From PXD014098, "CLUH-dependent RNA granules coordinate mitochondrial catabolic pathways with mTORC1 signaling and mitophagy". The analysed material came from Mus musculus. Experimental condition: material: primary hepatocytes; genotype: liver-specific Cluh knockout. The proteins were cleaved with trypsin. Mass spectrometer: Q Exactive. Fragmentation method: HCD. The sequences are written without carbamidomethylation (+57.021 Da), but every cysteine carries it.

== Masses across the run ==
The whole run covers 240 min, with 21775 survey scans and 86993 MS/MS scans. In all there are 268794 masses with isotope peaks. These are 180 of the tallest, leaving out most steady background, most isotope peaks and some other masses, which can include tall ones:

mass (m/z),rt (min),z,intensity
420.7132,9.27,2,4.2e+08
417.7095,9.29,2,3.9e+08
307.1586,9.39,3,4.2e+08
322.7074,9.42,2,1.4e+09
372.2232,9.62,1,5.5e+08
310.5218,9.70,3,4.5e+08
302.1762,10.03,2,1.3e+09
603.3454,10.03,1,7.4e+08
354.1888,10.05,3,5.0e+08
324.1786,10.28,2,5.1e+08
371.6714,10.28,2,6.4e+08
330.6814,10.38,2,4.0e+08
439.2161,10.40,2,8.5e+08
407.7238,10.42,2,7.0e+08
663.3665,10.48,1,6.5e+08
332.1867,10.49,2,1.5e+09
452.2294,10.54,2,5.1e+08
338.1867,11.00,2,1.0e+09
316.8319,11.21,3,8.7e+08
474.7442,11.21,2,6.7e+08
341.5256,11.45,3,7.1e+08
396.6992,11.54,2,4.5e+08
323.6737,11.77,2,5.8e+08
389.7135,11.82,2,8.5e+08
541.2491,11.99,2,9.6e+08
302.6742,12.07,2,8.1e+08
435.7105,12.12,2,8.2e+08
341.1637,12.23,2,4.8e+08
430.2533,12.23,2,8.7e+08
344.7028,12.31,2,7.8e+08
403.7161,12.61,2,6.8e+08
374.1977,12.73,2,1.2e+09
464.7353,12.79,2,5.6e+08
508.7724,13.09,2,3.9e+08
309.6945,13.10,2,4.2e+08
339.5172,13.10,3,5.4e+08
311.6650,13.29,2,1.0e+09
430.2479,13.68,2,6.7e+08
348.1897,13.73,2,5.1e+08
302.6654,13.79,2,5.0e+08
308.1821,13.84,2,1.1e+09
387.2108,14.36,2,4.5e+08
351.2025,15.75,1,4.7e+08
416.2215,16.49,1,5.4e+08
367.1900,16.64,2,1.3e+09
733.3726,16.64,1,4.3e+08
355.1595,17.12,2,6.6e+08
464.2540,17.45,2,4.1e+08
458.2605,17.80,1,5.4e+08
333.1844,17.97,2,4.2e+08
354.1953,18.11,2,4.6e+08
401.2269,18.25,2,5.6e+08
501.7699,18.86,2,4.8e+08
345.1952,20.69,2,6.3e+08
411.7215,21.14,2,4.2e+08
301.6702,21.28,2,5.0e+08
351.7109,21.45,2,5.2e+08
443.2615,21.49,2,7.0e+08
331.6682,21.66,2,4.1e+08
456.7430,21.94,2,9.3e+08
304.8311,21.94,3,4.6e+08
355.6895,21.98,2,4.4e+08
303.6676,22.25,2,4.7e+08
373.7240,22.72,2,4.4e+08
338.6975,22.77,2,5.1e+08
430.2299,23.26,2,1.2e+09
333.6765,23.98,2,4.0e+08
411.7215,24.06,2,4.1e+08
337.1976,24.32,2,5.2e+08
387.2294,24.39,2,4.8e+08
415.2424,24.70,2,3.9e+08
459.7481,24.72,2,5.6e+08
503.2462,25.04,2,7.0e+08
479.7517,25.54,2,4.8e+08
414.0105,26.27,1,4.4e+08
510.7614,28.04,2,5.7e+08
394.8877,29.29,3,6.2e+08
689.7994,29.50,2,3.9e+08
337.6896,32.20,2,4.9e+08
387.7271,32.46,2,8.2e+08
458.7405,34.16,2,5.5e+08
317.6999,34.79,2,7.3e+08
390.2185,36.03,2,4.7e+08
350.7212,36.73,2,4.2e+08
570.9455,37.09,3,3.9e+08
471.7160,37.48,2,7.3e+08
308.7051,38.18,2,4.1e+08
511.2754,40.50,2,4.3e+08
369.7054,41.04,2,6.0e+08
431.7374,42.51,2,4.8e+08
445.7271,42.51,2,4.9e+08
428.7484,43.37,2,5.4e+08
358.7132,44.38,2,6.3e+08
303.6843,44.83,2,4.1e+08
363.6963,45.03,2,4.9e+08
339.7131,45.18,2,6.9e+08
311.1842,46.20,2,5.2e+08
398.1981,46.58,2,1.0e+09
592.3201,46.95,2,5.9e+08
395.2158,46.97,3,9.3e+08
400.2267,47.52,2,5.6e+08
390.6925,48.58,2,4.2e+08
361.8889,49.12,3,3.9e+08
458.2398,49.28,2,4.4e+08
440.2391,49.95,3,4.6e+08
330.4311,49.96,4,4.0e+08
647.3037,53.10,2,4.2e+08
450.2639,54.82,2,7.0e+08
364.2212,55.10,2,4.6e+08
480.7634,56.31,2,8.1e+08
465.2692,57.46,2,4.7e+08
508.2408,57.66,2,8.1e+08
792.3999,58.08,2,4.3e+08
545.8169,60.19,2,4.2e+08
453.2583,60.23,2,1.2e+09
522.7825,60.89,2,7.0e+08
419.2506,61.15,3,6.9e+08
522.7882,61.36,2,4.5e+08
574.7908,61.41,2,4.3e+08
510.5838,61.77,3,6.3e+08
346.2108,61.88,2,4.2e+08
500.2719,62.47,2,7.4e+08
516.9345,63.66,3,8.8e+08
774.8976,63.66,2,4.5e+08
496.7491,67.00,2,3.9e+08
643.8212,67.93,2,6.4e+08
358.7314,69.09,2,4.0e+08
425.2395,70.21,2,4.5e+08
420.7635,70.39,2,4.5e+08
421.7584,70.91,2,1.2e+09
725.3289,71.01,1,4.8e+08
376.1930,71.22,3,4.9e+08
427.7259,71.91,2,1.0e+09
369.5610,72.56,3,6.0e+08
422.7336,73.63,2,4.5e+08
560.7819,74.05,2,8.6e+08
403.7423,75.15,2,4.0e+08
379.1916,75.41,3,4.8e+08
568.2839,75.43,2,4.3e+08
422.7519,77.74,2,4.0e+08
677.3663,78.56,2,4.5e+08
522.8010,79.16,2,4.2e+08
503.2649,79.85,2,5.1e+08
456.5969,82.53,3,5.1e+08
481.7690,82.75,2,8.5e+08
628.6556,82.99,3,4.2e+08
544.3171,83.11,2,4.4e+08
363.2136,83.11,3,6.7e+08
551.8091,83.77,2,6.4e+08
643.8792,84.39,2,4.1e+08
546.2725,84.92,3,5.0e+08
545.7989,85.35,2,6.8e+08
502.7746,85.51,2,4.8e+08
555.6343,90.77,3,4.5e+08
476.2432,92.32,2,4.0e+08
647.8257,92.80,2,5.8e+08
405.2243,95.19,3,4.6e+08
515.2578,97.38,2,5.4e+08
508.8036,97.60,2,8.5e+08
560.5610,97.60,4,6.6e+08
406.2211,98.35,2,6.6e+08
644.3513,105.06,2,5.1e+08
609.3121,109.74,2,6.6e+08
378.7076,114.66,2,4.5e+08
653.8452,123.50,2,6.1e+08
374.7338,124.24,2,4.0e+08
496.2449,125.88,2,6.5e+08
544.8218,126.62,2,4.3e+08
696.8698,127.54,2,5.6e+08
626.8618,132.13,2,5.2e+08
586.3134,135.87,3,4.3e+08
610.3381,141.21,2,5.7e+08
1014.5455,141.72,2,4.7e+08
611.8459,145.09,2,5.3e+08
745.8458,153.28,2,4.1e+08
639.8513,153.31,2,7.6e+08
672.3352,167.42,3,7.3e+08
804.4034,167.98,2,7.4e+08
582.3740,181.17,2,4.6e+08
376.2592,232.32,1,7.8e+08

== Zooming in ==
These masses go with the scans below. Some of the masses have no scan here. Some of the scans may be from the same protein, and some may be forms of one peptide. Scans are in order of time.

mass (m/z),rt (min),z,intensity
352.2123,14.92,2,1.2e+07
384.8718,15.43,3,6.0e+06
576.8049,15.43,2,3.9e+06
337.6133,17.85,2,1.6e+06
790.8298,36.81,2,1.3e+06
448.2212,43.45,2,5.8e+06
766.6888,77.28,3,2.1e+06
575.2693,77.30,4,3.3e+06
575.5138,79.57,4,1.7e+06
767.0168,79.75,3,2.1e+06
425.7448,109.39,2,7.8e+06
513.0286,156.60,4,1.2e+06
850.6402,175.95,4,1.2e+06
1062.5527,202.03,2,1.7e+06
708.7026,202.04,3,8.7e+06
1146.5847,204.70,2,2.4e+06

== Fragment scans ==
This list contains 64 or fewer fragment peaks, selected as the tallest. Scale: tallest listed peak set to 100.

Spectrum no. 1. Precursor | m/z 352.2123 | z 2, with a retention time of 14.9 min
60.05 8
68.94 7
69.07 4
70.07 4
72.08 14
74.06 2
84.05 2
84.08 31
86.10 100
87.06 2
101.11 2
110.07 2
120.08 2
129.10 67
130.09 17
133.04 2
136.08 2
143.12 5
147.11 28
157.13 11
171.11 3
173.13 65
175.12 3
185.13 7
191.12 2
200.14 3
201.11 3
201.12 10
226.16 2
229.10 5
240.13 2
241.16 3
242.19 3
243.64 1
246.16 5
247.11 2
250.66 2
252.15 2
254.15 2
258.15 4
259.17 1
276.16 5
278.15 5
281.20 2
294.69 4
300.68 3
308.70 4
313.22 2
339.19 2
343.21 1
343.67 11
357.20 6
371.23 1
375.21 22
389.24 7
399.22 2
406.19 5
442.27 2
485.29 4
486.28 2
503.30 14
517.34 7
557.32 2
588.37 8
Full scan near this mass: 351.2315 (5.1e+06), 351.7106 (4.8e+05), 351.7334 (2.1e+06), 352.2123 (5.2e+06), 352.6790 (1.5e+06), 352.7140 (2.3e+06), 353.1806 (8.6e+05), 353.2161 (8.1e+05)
Best candidate: no confident match

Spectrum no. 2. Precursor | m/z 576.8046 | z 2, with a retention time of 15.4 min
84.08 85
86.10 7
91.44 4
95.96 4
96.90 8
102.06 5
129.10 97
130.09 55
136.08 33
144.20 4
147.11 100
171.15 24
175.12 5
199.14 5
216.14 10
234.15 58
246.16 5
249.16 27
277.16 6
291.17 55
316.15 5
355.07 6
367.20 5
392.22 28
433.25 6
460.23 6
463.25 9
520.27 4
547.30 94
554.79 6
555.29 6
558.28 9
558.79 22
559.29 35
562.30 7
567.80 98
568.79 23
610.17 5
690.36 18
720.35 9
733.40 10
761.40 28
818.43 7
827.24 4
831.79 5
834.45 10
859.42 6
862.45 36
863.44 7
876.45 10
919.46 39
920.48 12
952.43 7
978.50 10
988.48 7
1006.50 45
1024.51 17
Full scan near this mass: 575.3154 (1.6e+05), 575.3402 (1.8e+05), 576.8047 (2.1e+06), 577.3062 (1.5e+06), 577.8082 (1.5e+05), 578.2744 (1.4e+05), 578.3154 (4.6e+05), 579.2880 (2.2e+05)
Best candidate: YLREQATGSK (99%)
From: Induced myeloid leukemia cell differentiation protein Mcl-1 homolog (Mcl1, P97287)
Peak annotations: 147.11 (y1), 234.15 (y2), 291.17 (y3), 392.22 (y4), 720.35 (y7), 876.45 (y8), 277.16 (b2), 433.25 (b3), 562.30 (b4), 690.36 (b5), 761.40 (b6), 862.45 (b7), 919.46 (b8), 460.23 (b8++), 1006.50 (b9), 129.10 (y1-H2O), 130.09 (y1-NH3), 216.14 (y2-H2O), 988.48 (b9-H2O), 249.16 (a2), 733.40 (a6), 834.45 (a7), 978.50 (a9), 567.80 (precursor-H2O++), 84.08 (imm. K-NH3), 86.10 (imm. L/I), 102.06 (imm. E), 136.08 (imm. Y)

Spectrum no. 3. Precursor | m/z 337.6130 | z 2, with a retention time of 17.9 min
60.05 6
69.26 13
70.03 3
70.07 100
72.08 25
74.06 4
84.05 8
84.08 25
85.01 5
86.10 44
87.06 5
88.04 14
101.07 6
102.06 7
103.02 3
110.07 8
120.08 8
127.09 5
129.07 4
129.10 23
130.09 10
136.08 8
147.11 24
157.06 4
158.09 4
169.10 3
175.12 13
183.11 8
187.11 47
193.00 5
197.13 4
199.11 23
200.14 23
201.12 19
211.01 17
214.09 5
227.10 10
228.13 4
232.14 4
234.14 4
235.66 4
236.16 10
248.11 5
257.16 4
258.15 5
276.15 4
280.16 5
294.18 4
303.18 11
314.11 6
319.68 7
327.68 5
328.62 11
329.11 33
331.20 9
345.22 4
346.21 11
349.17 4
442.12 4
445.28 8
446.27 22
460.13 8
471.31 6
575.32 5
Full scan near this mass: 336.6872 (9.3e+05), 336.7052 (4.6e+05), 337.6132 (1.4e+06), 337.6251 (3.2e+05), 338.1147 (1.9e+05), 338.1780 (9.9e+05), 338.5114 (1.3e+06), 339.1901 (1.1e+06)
Best candidate: unknown

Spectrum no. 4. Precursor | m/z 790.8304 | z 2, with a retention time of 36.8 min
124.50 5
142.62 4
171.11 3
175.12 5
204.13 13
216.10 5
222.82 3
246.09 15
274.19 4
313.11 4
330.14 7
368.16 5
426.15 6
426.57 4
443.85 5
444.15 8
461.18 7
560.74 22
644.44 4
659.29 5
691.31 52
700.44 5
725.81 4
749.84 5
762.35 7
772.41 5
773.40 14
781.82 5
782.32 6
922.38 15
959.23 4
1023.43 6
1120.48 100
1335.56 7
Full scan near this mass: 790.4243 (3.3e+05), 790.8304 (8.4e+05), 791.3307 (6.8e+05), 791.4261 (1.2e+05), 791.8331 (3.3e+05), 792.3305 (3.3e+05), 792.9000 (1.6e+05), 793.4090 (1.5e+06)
Best candidate: MNGGTPTCAPCTEGK (99%)
From: Tumor necrosis factor receptor superfamily member 6 (Fas, P25446)
Peak annotations: 204.13 (y2), 691.31 (y6), 762.35 (y7), 922.38 (y8), 1023.43 (y9), 1120.48 (y10), 560.74 (y10++), 1335.56 (y13), 246.09 (b2), 461.18 (b5), 659.29 (b7), 444.15 (b5-NH3), 781.82 (precursor-H2O++), 782.32 (precursor-NH3++), 216.10 (internal-GGT), 330.14 (internal-NGGT)

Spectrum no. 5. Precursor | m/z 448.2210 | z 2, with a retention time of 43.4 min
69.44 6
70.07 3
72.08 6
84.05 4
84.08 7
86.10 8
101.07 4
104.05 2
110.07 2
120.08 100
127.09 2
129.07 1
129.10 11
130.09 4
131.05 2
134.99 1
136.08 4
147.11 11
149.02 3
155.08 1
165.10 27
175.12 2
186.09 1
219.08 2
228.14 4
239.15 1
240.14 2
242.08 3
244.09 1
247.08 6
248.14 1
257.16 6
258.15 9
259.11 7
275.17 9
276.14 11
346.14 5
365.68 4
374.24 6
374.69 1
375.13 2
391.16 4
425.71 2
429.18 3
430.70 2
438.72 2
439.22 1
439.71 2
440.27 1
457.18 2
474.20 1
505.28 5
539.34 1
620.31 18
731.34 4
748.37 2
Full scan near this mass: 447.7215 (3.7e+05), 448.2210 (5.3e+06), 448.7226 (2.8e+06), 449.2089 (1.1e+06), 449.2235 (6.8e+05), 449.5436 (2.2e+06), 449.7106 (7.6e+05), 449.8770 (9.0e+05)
Best candidate: FQDMVQK (99%)
From: Tumor necrosis factor receptor superfamily member 6 (Fas, P25446)
Peak annotations: 147.11 (y1), 275.17 (y2), 374.24 (y3), 505.28 (y4), 620.31 (y5), 748.37 (y6), 374.69 (y6++), 276.14 (b2), 391.16 (b3), 129.10 (y1-H2O), 130.09 (y1-NH3), 257.16 (y2-H2O), 258.15 (y2-NH3), 731.34 (y6-NH3), 365.68 (y6-H2O++), 259.11 (b2-NH3), 248.14 (a2), 439.22 (precursor-H2O++), 439.71 (precursor-NH3++), 219.08 (internal-DM-CO), 228.14 (internal-VQ), 244.09 (internal-QD), 247.08 (internal-DM), 346.14 (internal-DMV), 375.13 (internal-QDM), 474.20 (internal-QDMV), 72.08 (imm. V), 84.05 (imm. Q-NH3), 84.08 (imm. K-NH3), 101.07 (imm. Q), 104.05 (imm. M), 120.08 (imm. F)

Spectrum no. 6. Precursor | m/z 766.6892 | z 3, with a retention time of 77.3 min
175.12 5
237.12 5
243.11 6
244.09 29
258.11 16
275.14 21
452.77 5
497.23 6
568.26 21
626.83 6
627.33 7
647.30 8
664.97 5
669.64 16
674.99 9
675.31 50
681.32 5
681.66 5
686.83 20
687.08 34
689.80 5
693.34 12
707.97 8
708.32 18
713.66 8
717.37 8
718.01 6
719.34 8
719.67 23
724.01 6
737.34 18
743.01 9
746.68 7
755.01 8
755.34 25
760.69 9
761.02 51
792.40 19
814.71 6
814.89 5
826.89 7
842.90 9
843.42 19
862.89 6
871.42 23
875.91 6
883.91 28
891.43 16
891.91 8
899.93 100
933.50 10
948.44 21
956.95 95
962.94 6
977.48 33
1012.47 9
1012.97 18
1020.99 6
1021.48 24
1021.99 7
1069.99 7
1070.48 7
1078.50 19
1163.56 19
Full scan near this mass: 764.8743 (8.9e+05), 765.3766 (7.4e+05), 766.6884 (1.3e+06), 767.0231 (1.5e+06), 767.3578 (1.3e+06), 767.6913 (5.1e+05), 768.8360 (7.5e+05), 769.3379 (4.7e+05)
Best candidate: AADQNGGGGRHNWGQGFRLGDQ (99%)
From: Derlin-1 (Derl1, Q99J56)
Peak annotations: 792.40 (y7), 977.48 (y9), 1163.56 (y10), 842.90 (y15++), 871.42 (y16++), 899.93 (y17++), 956.95 (y18++), 1020.99 (y19++), 1078.50 (y20++), 743.01 (y21+++), 258.11 (b3), 568.26 (b12++), 689.80 (b14++), 244.09 (y2-H2O), 717.37 (y6-H2O), 862.89 (y16-NH3++), 891.43 (y17-NH3++), 948.44 (y18-NH3++), 1012.47 (y19-NH3++), 1069.99 (y20-NH3++), 760.69 (precursor-H2O+++), 761.02 (precursor-NH3+++), 243.11 (internal-QN), 1012.97 (y19-NH3++ isotope)

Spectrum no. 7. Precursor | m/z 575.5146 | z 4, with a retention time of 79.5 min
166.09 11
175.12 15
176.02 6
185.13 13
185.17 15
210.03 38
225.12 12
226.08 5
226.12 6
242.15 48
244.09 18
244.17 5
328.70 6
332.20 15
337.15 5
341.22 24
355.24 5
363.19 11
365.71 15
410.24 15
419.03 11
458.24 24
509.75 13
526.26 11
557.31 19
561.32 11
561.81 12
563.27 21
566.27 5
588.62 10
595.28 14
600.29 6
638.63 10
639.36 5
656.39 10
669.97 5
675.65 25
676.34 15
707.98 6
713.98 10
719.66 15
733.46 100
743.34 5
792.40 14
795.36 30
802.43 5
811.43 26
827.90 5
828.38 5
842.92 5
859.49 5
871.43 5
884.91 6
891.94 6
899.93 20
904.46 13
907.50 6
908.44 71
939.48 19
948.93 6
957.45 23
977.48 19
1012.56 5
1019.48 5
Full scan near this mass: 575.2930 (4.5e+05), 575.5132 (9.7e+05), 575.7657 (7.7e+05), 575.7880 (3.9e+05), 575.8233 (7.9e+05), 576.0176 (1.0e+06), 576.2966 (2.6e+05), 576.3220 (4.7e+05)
Against scan 6, the neutral mass is about 0.98 Da heavier. The peaks in common include scan 6's y7, y9, y15++, y16++ and y17++. Shifted by that mass, divided by the ion's charge: scan 6's y18++ to 957.45, y21+++ to 743.34.
Best candidate: AADQN(deam)GGGGRHNWGQGFRLGDQ (85%)
From: Derlin-1 (Derl1, Q99J56)
Peak annotations: 792.40 (y7), 977.48 (y9), 842.92 (y15++), 871.43 (y16++), 899.93 (y17++), 600.29 (y17+++), 957.45 (y18++), 638.63 (y18+++), 719.66 (y20+++), 743.34 (y21+++), 1019.48 (b20++), 244.09 (y2-H2O), 948.93 (y18-NH3++)

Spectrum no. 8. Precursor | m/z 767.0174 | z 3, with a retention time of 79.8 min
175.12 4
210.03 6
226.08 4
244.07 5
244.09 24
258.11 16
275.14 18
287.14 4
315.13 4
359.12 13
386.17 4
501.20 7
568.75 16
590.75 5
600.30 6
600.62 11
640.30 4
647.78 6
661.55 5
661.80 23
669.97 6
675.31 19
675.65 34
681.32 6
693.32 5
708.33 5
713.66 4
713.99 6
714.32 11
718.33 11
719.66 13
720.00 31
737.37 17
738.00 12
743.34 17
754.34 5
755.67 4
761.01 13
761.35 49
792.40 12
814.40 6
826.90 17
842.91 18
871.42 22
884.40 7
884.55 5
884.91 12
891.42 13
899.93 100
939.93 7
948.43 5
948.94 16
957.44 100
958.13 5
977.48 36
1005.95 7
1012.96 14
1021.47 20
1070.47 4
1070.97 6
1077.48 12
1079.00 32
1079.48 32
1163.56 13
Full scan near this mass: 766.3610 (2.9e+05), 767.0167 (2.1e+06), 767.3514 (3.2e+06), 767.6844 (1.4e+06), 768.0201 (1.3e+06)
Same neutral mass as scan 7, at another charge and at about the same time. Recurring here: that scan's y7, y9, y15++, y16++, y17++, y18++, y20+++ and y21+++.
Best candidate: AADQN(deam)GGGGRHNWGQGFRLGDQ (90%)
From: Derlin-1 (Derl1, Q99J56)
Peak annotations: 792.40 (y7), 977.48 (y9), 1163.56 (y10), 814.40 (y14++), 842.91 (y15++), 871.42 (y16++), 899.93 (y17++), 957.44 (y18++), 1021.47 (y19++), 681.32 (y19+++), 1079.00 (y20++), 719.66 (y20+++), 743.34 (y21+++), 258.11 (b3), 386.17 (b4), 501.20 (b5), 568.75 (b12++), 661.80 (b13++), 754.34 (b15++), 244.09 (y2-H2O), 891.42 (y17-NH3++), 948.43 (y18-H2O++), 948.94 (y18-NH3++), 1012.96 (y19-NH3++), 1070.47 (y20-NH3++), 761.01 (precursor-H2O+++), 761.35 (precursor-NH3+++), 315.13 (internal-ADQ), 359.12 (internal-DQN(deam)), 720.00 (y20+++ isotope), 1070.97 (y20-NH3++ isotope)

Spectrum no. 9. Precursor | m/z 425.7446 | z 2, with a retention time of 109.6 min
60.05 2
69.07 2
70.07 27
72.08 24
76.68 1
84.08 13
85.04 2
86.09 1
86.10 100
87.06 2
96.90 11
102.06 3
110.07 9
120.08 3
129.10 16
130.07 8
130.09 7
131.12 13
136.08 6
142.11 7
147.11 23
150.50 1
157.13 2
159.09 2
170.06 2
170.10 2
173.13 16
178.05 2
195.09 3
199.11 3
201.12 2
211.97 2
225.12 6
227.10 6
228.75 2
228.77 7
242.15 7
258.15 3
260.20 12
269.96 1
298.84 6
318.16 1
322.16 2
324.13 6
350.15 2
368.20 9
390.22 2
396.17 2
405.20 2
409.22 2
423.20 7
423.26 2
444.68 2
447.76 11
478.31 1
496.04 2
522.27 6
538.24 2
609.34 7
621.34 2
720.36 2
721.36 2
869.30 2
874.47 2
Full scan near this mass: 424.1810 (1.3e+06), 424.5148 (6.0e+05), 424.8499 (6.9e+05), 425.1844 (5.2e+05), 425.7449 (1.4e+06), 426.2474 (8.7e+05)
Best candidate: QIMAFLK (45%)
From: Vacuolar protein sorting 13D (Vps13d, B1ART2), if the peptide is right
Peak annotations: 147.11 (y1), 260.20 (y2), 478.31 (y4), 609.34 (y5), 242.15 (b2), 129.10 (y1-H2O), 130.09 (y1-NH3), 225.12 (b2-NH3), 84.08 (imm. K-NH3), 86.10 (imm. L/I), 120.08 (imm. F)

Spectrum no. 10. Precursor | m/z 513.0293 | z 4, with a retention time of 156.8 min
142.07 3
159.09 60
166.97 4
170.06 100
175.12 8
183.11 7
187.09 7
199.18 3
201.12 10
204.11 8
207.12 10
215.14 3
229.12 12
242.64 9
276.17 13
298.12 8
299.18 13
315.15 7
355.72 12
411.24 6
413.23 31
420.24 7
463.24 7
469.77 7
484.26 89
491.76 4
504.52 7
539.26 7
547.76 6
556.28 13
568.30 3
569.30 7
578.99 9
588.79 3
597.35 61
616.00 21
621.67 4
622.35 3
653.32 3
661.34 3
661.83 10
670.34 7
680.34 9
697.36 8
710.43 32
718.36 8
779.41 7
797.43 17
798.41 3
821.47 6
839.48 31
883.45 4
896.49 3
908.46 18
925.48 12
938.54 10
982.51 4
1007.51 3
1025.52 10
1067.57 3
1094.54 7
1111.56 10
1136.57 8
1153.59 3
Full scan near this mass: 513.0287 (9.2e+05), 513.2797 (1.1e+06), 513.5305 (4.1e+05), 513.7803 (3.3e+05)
Best candidate: unidentified

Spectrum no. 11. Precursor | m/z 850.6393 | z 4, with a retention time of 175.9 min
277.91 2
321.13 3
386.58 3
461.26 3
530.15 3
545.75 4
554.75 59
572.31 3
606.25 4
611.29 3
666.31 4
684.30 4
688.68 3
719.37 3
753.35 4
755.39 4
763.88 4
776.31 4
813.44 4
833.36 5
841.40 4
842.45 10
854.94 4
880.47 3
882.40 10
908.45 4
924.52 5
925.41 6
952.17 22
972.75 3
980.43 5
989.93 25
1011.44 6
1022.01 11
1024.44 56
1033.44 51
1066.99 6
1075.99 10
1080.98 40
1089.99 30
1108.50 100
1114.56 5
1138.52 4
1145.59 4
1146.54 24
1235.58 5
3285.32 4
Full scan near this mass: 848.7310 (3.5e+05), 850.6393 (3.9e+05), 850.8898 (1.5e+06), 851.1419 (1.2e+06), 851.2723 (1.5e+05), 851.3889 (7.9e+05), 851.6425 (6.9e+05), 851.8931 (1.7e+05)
Best candidate: no confident match

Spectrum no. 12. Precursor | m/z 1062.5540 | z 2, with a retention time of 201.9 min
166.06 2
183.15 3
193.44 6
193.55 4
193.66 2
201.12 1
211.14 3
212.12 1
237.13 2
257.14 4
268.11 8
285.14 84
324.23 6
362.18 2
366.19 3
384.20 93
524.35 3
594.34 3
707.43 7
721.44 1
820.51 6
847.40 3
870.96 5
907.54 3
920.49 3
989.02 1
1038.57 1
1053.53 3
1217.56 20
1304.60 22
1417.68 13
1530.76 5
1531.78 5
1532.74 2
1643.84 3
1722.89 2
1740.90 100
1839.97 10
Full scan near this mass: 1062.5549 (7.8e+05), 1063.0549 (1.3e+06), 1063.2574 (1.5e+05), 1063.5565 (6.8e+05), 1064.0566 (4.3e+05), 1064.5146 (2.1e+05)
Best candidate: FHVPLLLSPWSYTTYRGS (99%)
From: 5-hydroxyisourate hydrolase (Urah, Q9CRB3)
Peak annotations: 847.40 (y7), 1217.56 (y10), 1304.60 (y11), 1417.68 (y12), 1530.76 (y13), 1643.84 (y14), 1740.90 (y15), 870.96 (y15++), 1839.97 (y16), 920.49 (y16++), 989.02 (y17++), 285.14 (b2), 384.20 (b3), 594.34 (b5), 707.43 (b6), 820.51 (b7), 907.54 (b8), 1722.89 (y15-H2O), 366.19 (b3-H2O), 257.14 (a2), 183.15 (internal-PL-CO), 201.12 (internal-LS), 211.14 (internal-PL), 237.13 (internal-HV), 324.23 (internal-PLL), 524.35 (internal-PLLLS)

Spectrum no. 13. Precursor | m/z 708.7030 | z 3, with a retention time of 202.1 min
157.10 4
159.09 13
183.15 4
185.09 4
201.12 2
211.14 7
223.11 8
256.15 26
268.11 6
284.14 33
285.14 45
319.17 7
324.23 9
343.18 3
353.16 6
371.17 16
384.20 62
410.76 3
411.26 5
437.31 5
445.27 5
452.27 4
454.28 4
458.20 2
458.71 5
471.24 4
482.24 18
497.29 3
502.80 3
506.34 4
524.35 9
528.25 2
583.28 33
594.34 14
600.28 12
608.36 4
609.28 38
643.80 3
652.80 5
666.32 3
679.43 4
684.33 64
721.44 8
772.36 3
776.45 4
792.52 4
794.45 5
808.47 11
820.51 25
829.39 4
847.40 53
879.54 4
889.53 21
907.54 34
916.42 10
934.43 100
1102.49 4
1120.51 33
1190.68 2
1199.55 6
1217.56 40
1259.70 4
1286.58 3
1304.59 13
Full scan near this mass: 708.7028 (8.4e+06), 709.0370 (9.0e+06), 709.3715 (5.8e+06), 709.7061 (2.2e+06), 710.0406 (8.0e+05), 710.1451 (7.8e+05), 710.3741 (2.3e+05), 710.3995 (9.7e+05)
Same neutral mass as scan 12, at another charge and at about the same time. The peaks in common include scan 12's b2, b3, b5, b7, b8, y7, y10 and y11.
Best candidate: FHVPLLLSPWSYTTYRGS (99%)
From: 5-hydroxyisourate hydrolase (Urah, Q9CRB3)
Peak annotations: 319.17 (y3), 482.24 (y4), 583.28 (y5), 684.33 (y6), 847.40 (y7), 934.43 (y8), 1120.51 (y9), 1217.56 (y10), 609.28 (y10++), 1304.59 (y11), 652.80 (y11++), 285.14 (b2), 384.20 (b3), 594.34 (b5), 820.51 (b7), 410.76 (b7++), 907.54 (b8), 454.28 (b8++), 502.80 (b9++), 1190.68 (b10), 666.32 (y6-H2O), 829.39 (y7-H2O), 916.42 (y8-H2O), 458.71 (y8-H2O++), 1102.49 (y9-H2O), 1199.55 (y10-H2O), 600.28 (y10-H2O++), 1286.58 (y11-H2O), 643.80 (y11-H2O++), 889.53 (b8-H2O), 445.27 (b8-H2O++), 1259.70 (b11-H2O), 792.52 (a7), 879.54 (a8), 157.10 (internal-SP-CO), 183.15 (internal-PL-CO), 185.09 (internal-SP), 201.12 (internal-LS), 211.14 (internal-PL), 256.15 (internal-PW-CO), 284.14 (internal-PW), 324.23 (internal-PLL), 353.16 (internal-SPW-H2O), 371.17 (internal-SPW), 411.26 (internal-LLSP), 437.31 (internal-PLLL), 458.20 (internal-SPWS), 524.35 (internal-PLLLS), 159.09 (imm. W)

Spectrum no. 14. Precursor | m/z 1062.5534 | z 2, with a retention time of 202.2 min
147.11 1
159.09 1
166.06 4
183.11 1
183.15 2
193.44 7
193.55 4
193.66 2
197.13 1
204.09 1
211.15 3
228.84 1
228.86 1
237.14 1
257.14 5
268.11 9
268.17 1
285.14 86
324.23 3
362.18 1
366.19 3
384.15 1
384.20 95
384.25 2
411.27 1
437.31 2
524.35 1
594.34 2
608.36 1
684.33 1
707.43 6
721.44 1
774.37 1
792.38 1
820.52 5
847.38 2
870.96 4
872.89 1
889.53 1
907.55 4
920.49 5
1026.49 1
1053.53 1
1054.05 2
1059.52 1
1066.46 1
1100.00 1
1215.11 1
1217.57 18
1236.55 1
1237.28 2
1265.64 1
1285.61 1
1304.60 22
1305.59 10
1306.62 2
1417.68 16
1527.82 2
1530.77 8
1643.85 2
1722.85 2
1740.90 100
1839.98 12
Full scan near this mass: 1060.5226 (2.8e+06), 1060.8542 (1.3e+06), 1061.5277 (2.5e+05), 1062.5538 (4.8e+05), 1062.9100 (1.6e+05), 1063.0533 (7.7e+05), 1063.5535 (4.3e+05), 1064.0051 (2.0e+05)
Same precursor as scan 12 and at about the same time. The peaks in common include scan 12's y11, y12, y13, y14, y15, y15++, y16 and y16++.
Best candidate: FHVPLLLSPWSYTTYRGS (99%)
From: 5-hydroxyisourate hydrolase (Urah, Q9CRB3)
Peak annotations: 684.33 (y6), 847.38 (y7), 1217.57 (y10), 1304.60 (y11), 1417.68 (y12), 1530.77 (y13), 1643.85 (y14), 1740.90 (y15), 870.96 (y15++), 1839.98 (y16), 920.49 (y16++), 285.14 (b2), 384.20 (b3), 594.34 (b5), 707.43 (b6), 820.52 (b7), 907.55 (b8), 366.19 (b3-H2O), 889.53 (b8-H2O), 257.14 (a2), 1053.53 (precursor-H2O++), 1054.05 (precursor-NH3++), 183.15 (internal-PL-CO), 197.13 (internal-VP), 211.15 (internal-PL), 237.14 (internal-HV), 324.23 (internal-PLL), 437.31 (internal-PLLL), 524.35 (internal-PLLLS), 159.09 (imm. W)

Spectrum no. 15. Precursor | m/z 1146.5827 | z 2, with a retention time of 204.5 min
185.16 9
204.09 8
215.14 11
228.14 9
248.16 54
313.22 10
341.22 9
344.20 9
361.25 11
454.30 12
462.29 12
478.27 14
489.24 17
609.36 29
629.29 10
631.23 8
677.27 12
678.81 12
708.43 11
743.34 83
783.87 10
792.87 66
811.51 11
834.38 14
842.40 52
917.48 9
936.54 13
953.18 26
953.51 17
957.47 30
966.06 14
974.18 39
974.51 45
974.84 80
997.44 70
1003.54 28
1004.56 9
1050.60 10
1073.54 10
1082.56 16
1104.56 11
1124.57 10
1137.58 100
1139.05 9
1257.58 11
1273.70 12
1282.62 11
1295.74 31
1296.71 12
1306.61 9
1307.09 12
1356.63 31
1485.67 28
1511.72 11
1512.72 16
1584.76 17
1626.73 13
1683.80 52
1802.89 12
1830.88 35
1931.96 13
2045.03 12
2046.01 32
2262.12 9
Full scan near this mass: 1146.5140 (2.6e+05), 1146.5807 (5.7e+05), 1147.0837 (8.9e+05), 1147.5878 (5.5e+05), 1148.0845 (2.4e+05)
Best candidate: ERGQESFYPYVEVVFTITK (75%); REGQESFYPYVEVVFTITK (20%)
The order of two neighbouring residues is in doubt.
From: 5-hydroxyisourate hydrolase (Urah, Q9CRB3), if the peptide is right
Peak annotations (top candidate): 248.16 (y2), 361.25 (y3), 462.29 (y4), 609.36 (y5), 708.43 (y6), 936.54 (y8), 1295.74 (y11), 834.38 (b7), 997.44 (b8), 1257.58 (b10), 629.29 (b10++), 1356.63 (b11), 678.81 (b11++), 1485.67 (b12), 743.34 (b12++), 1584.76 (b13), 792.87 (b13++), 1683.80 (b14), 842.40 (b14++), 1830.88 (b15), 2045.03 (b17), 1073.54 (b18++), 1931.96 (y16-H2O), 783.87 (b13-H2O++), 957.47 (b16-H2O++), 1802.89 (a15), 1137.58 (precursor-H2O++), 215.14 (internal-TI), 489.24 (internal-PYVE)

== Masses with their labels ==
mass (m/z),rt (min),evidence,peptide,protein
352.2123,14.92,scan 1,unassigned,-
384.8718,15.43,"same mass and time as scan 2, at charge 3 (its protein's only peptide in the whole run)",YLREQATGSK,Mcl1 (rests on one peptide)
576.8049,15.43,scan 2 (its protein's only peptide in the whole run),YLREQATGSK,Mcl1 (rests on one peptide)
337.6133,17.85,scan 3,unassigned,-
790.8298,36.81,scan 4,MNGGTPTCAPCTEGK,Fas
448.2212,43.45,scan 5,FQDMVQK,Fas
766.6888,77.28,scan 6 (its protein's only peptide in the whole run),AADQNGGGGRHNWGQGFRLGDQ,Derl1 (rests on one peptide)
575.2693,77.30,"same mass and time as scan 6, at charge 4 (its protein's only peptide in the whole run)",AADQNGGGGRHNWGQGFRLGDQ,Derl1 (rests on one peptide)
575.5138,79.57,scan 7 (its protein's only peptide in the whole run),AADQN(deam)GGGGRHNWGQGFRLGDQ,Derl1 (rests on one peptide)
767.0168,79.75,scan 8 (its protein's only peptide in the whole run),AADQN(deam)GGGGRHNWGQGFRLGDQ,Derl1 (rests on one peptide)
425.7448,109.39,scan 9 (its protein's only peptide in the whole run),QIMAFLK (only a guess),"Vps13d, if the peptide is right (rests on one peptide)"
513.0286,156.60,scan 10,unassigned,-
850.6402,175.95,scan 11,unassigned,-
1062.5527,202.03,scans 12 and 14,FHVPLLLSPWSYTTYRGS,Urah
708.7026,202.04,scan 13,FHVPLLLSPWSYTTYRGS,Urah
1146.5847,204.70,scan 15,ERGQESFYPYVEVVFTITK (uncertain),"Urah, if the peptide is right"

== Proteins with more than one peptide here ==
- Scans 4 and 5: 2 peptides of Tumor necrosis factor receptor superfamily member 6 (Fas, P25446). These scans cover residues 71-85 and 302-308 of its 327 residues.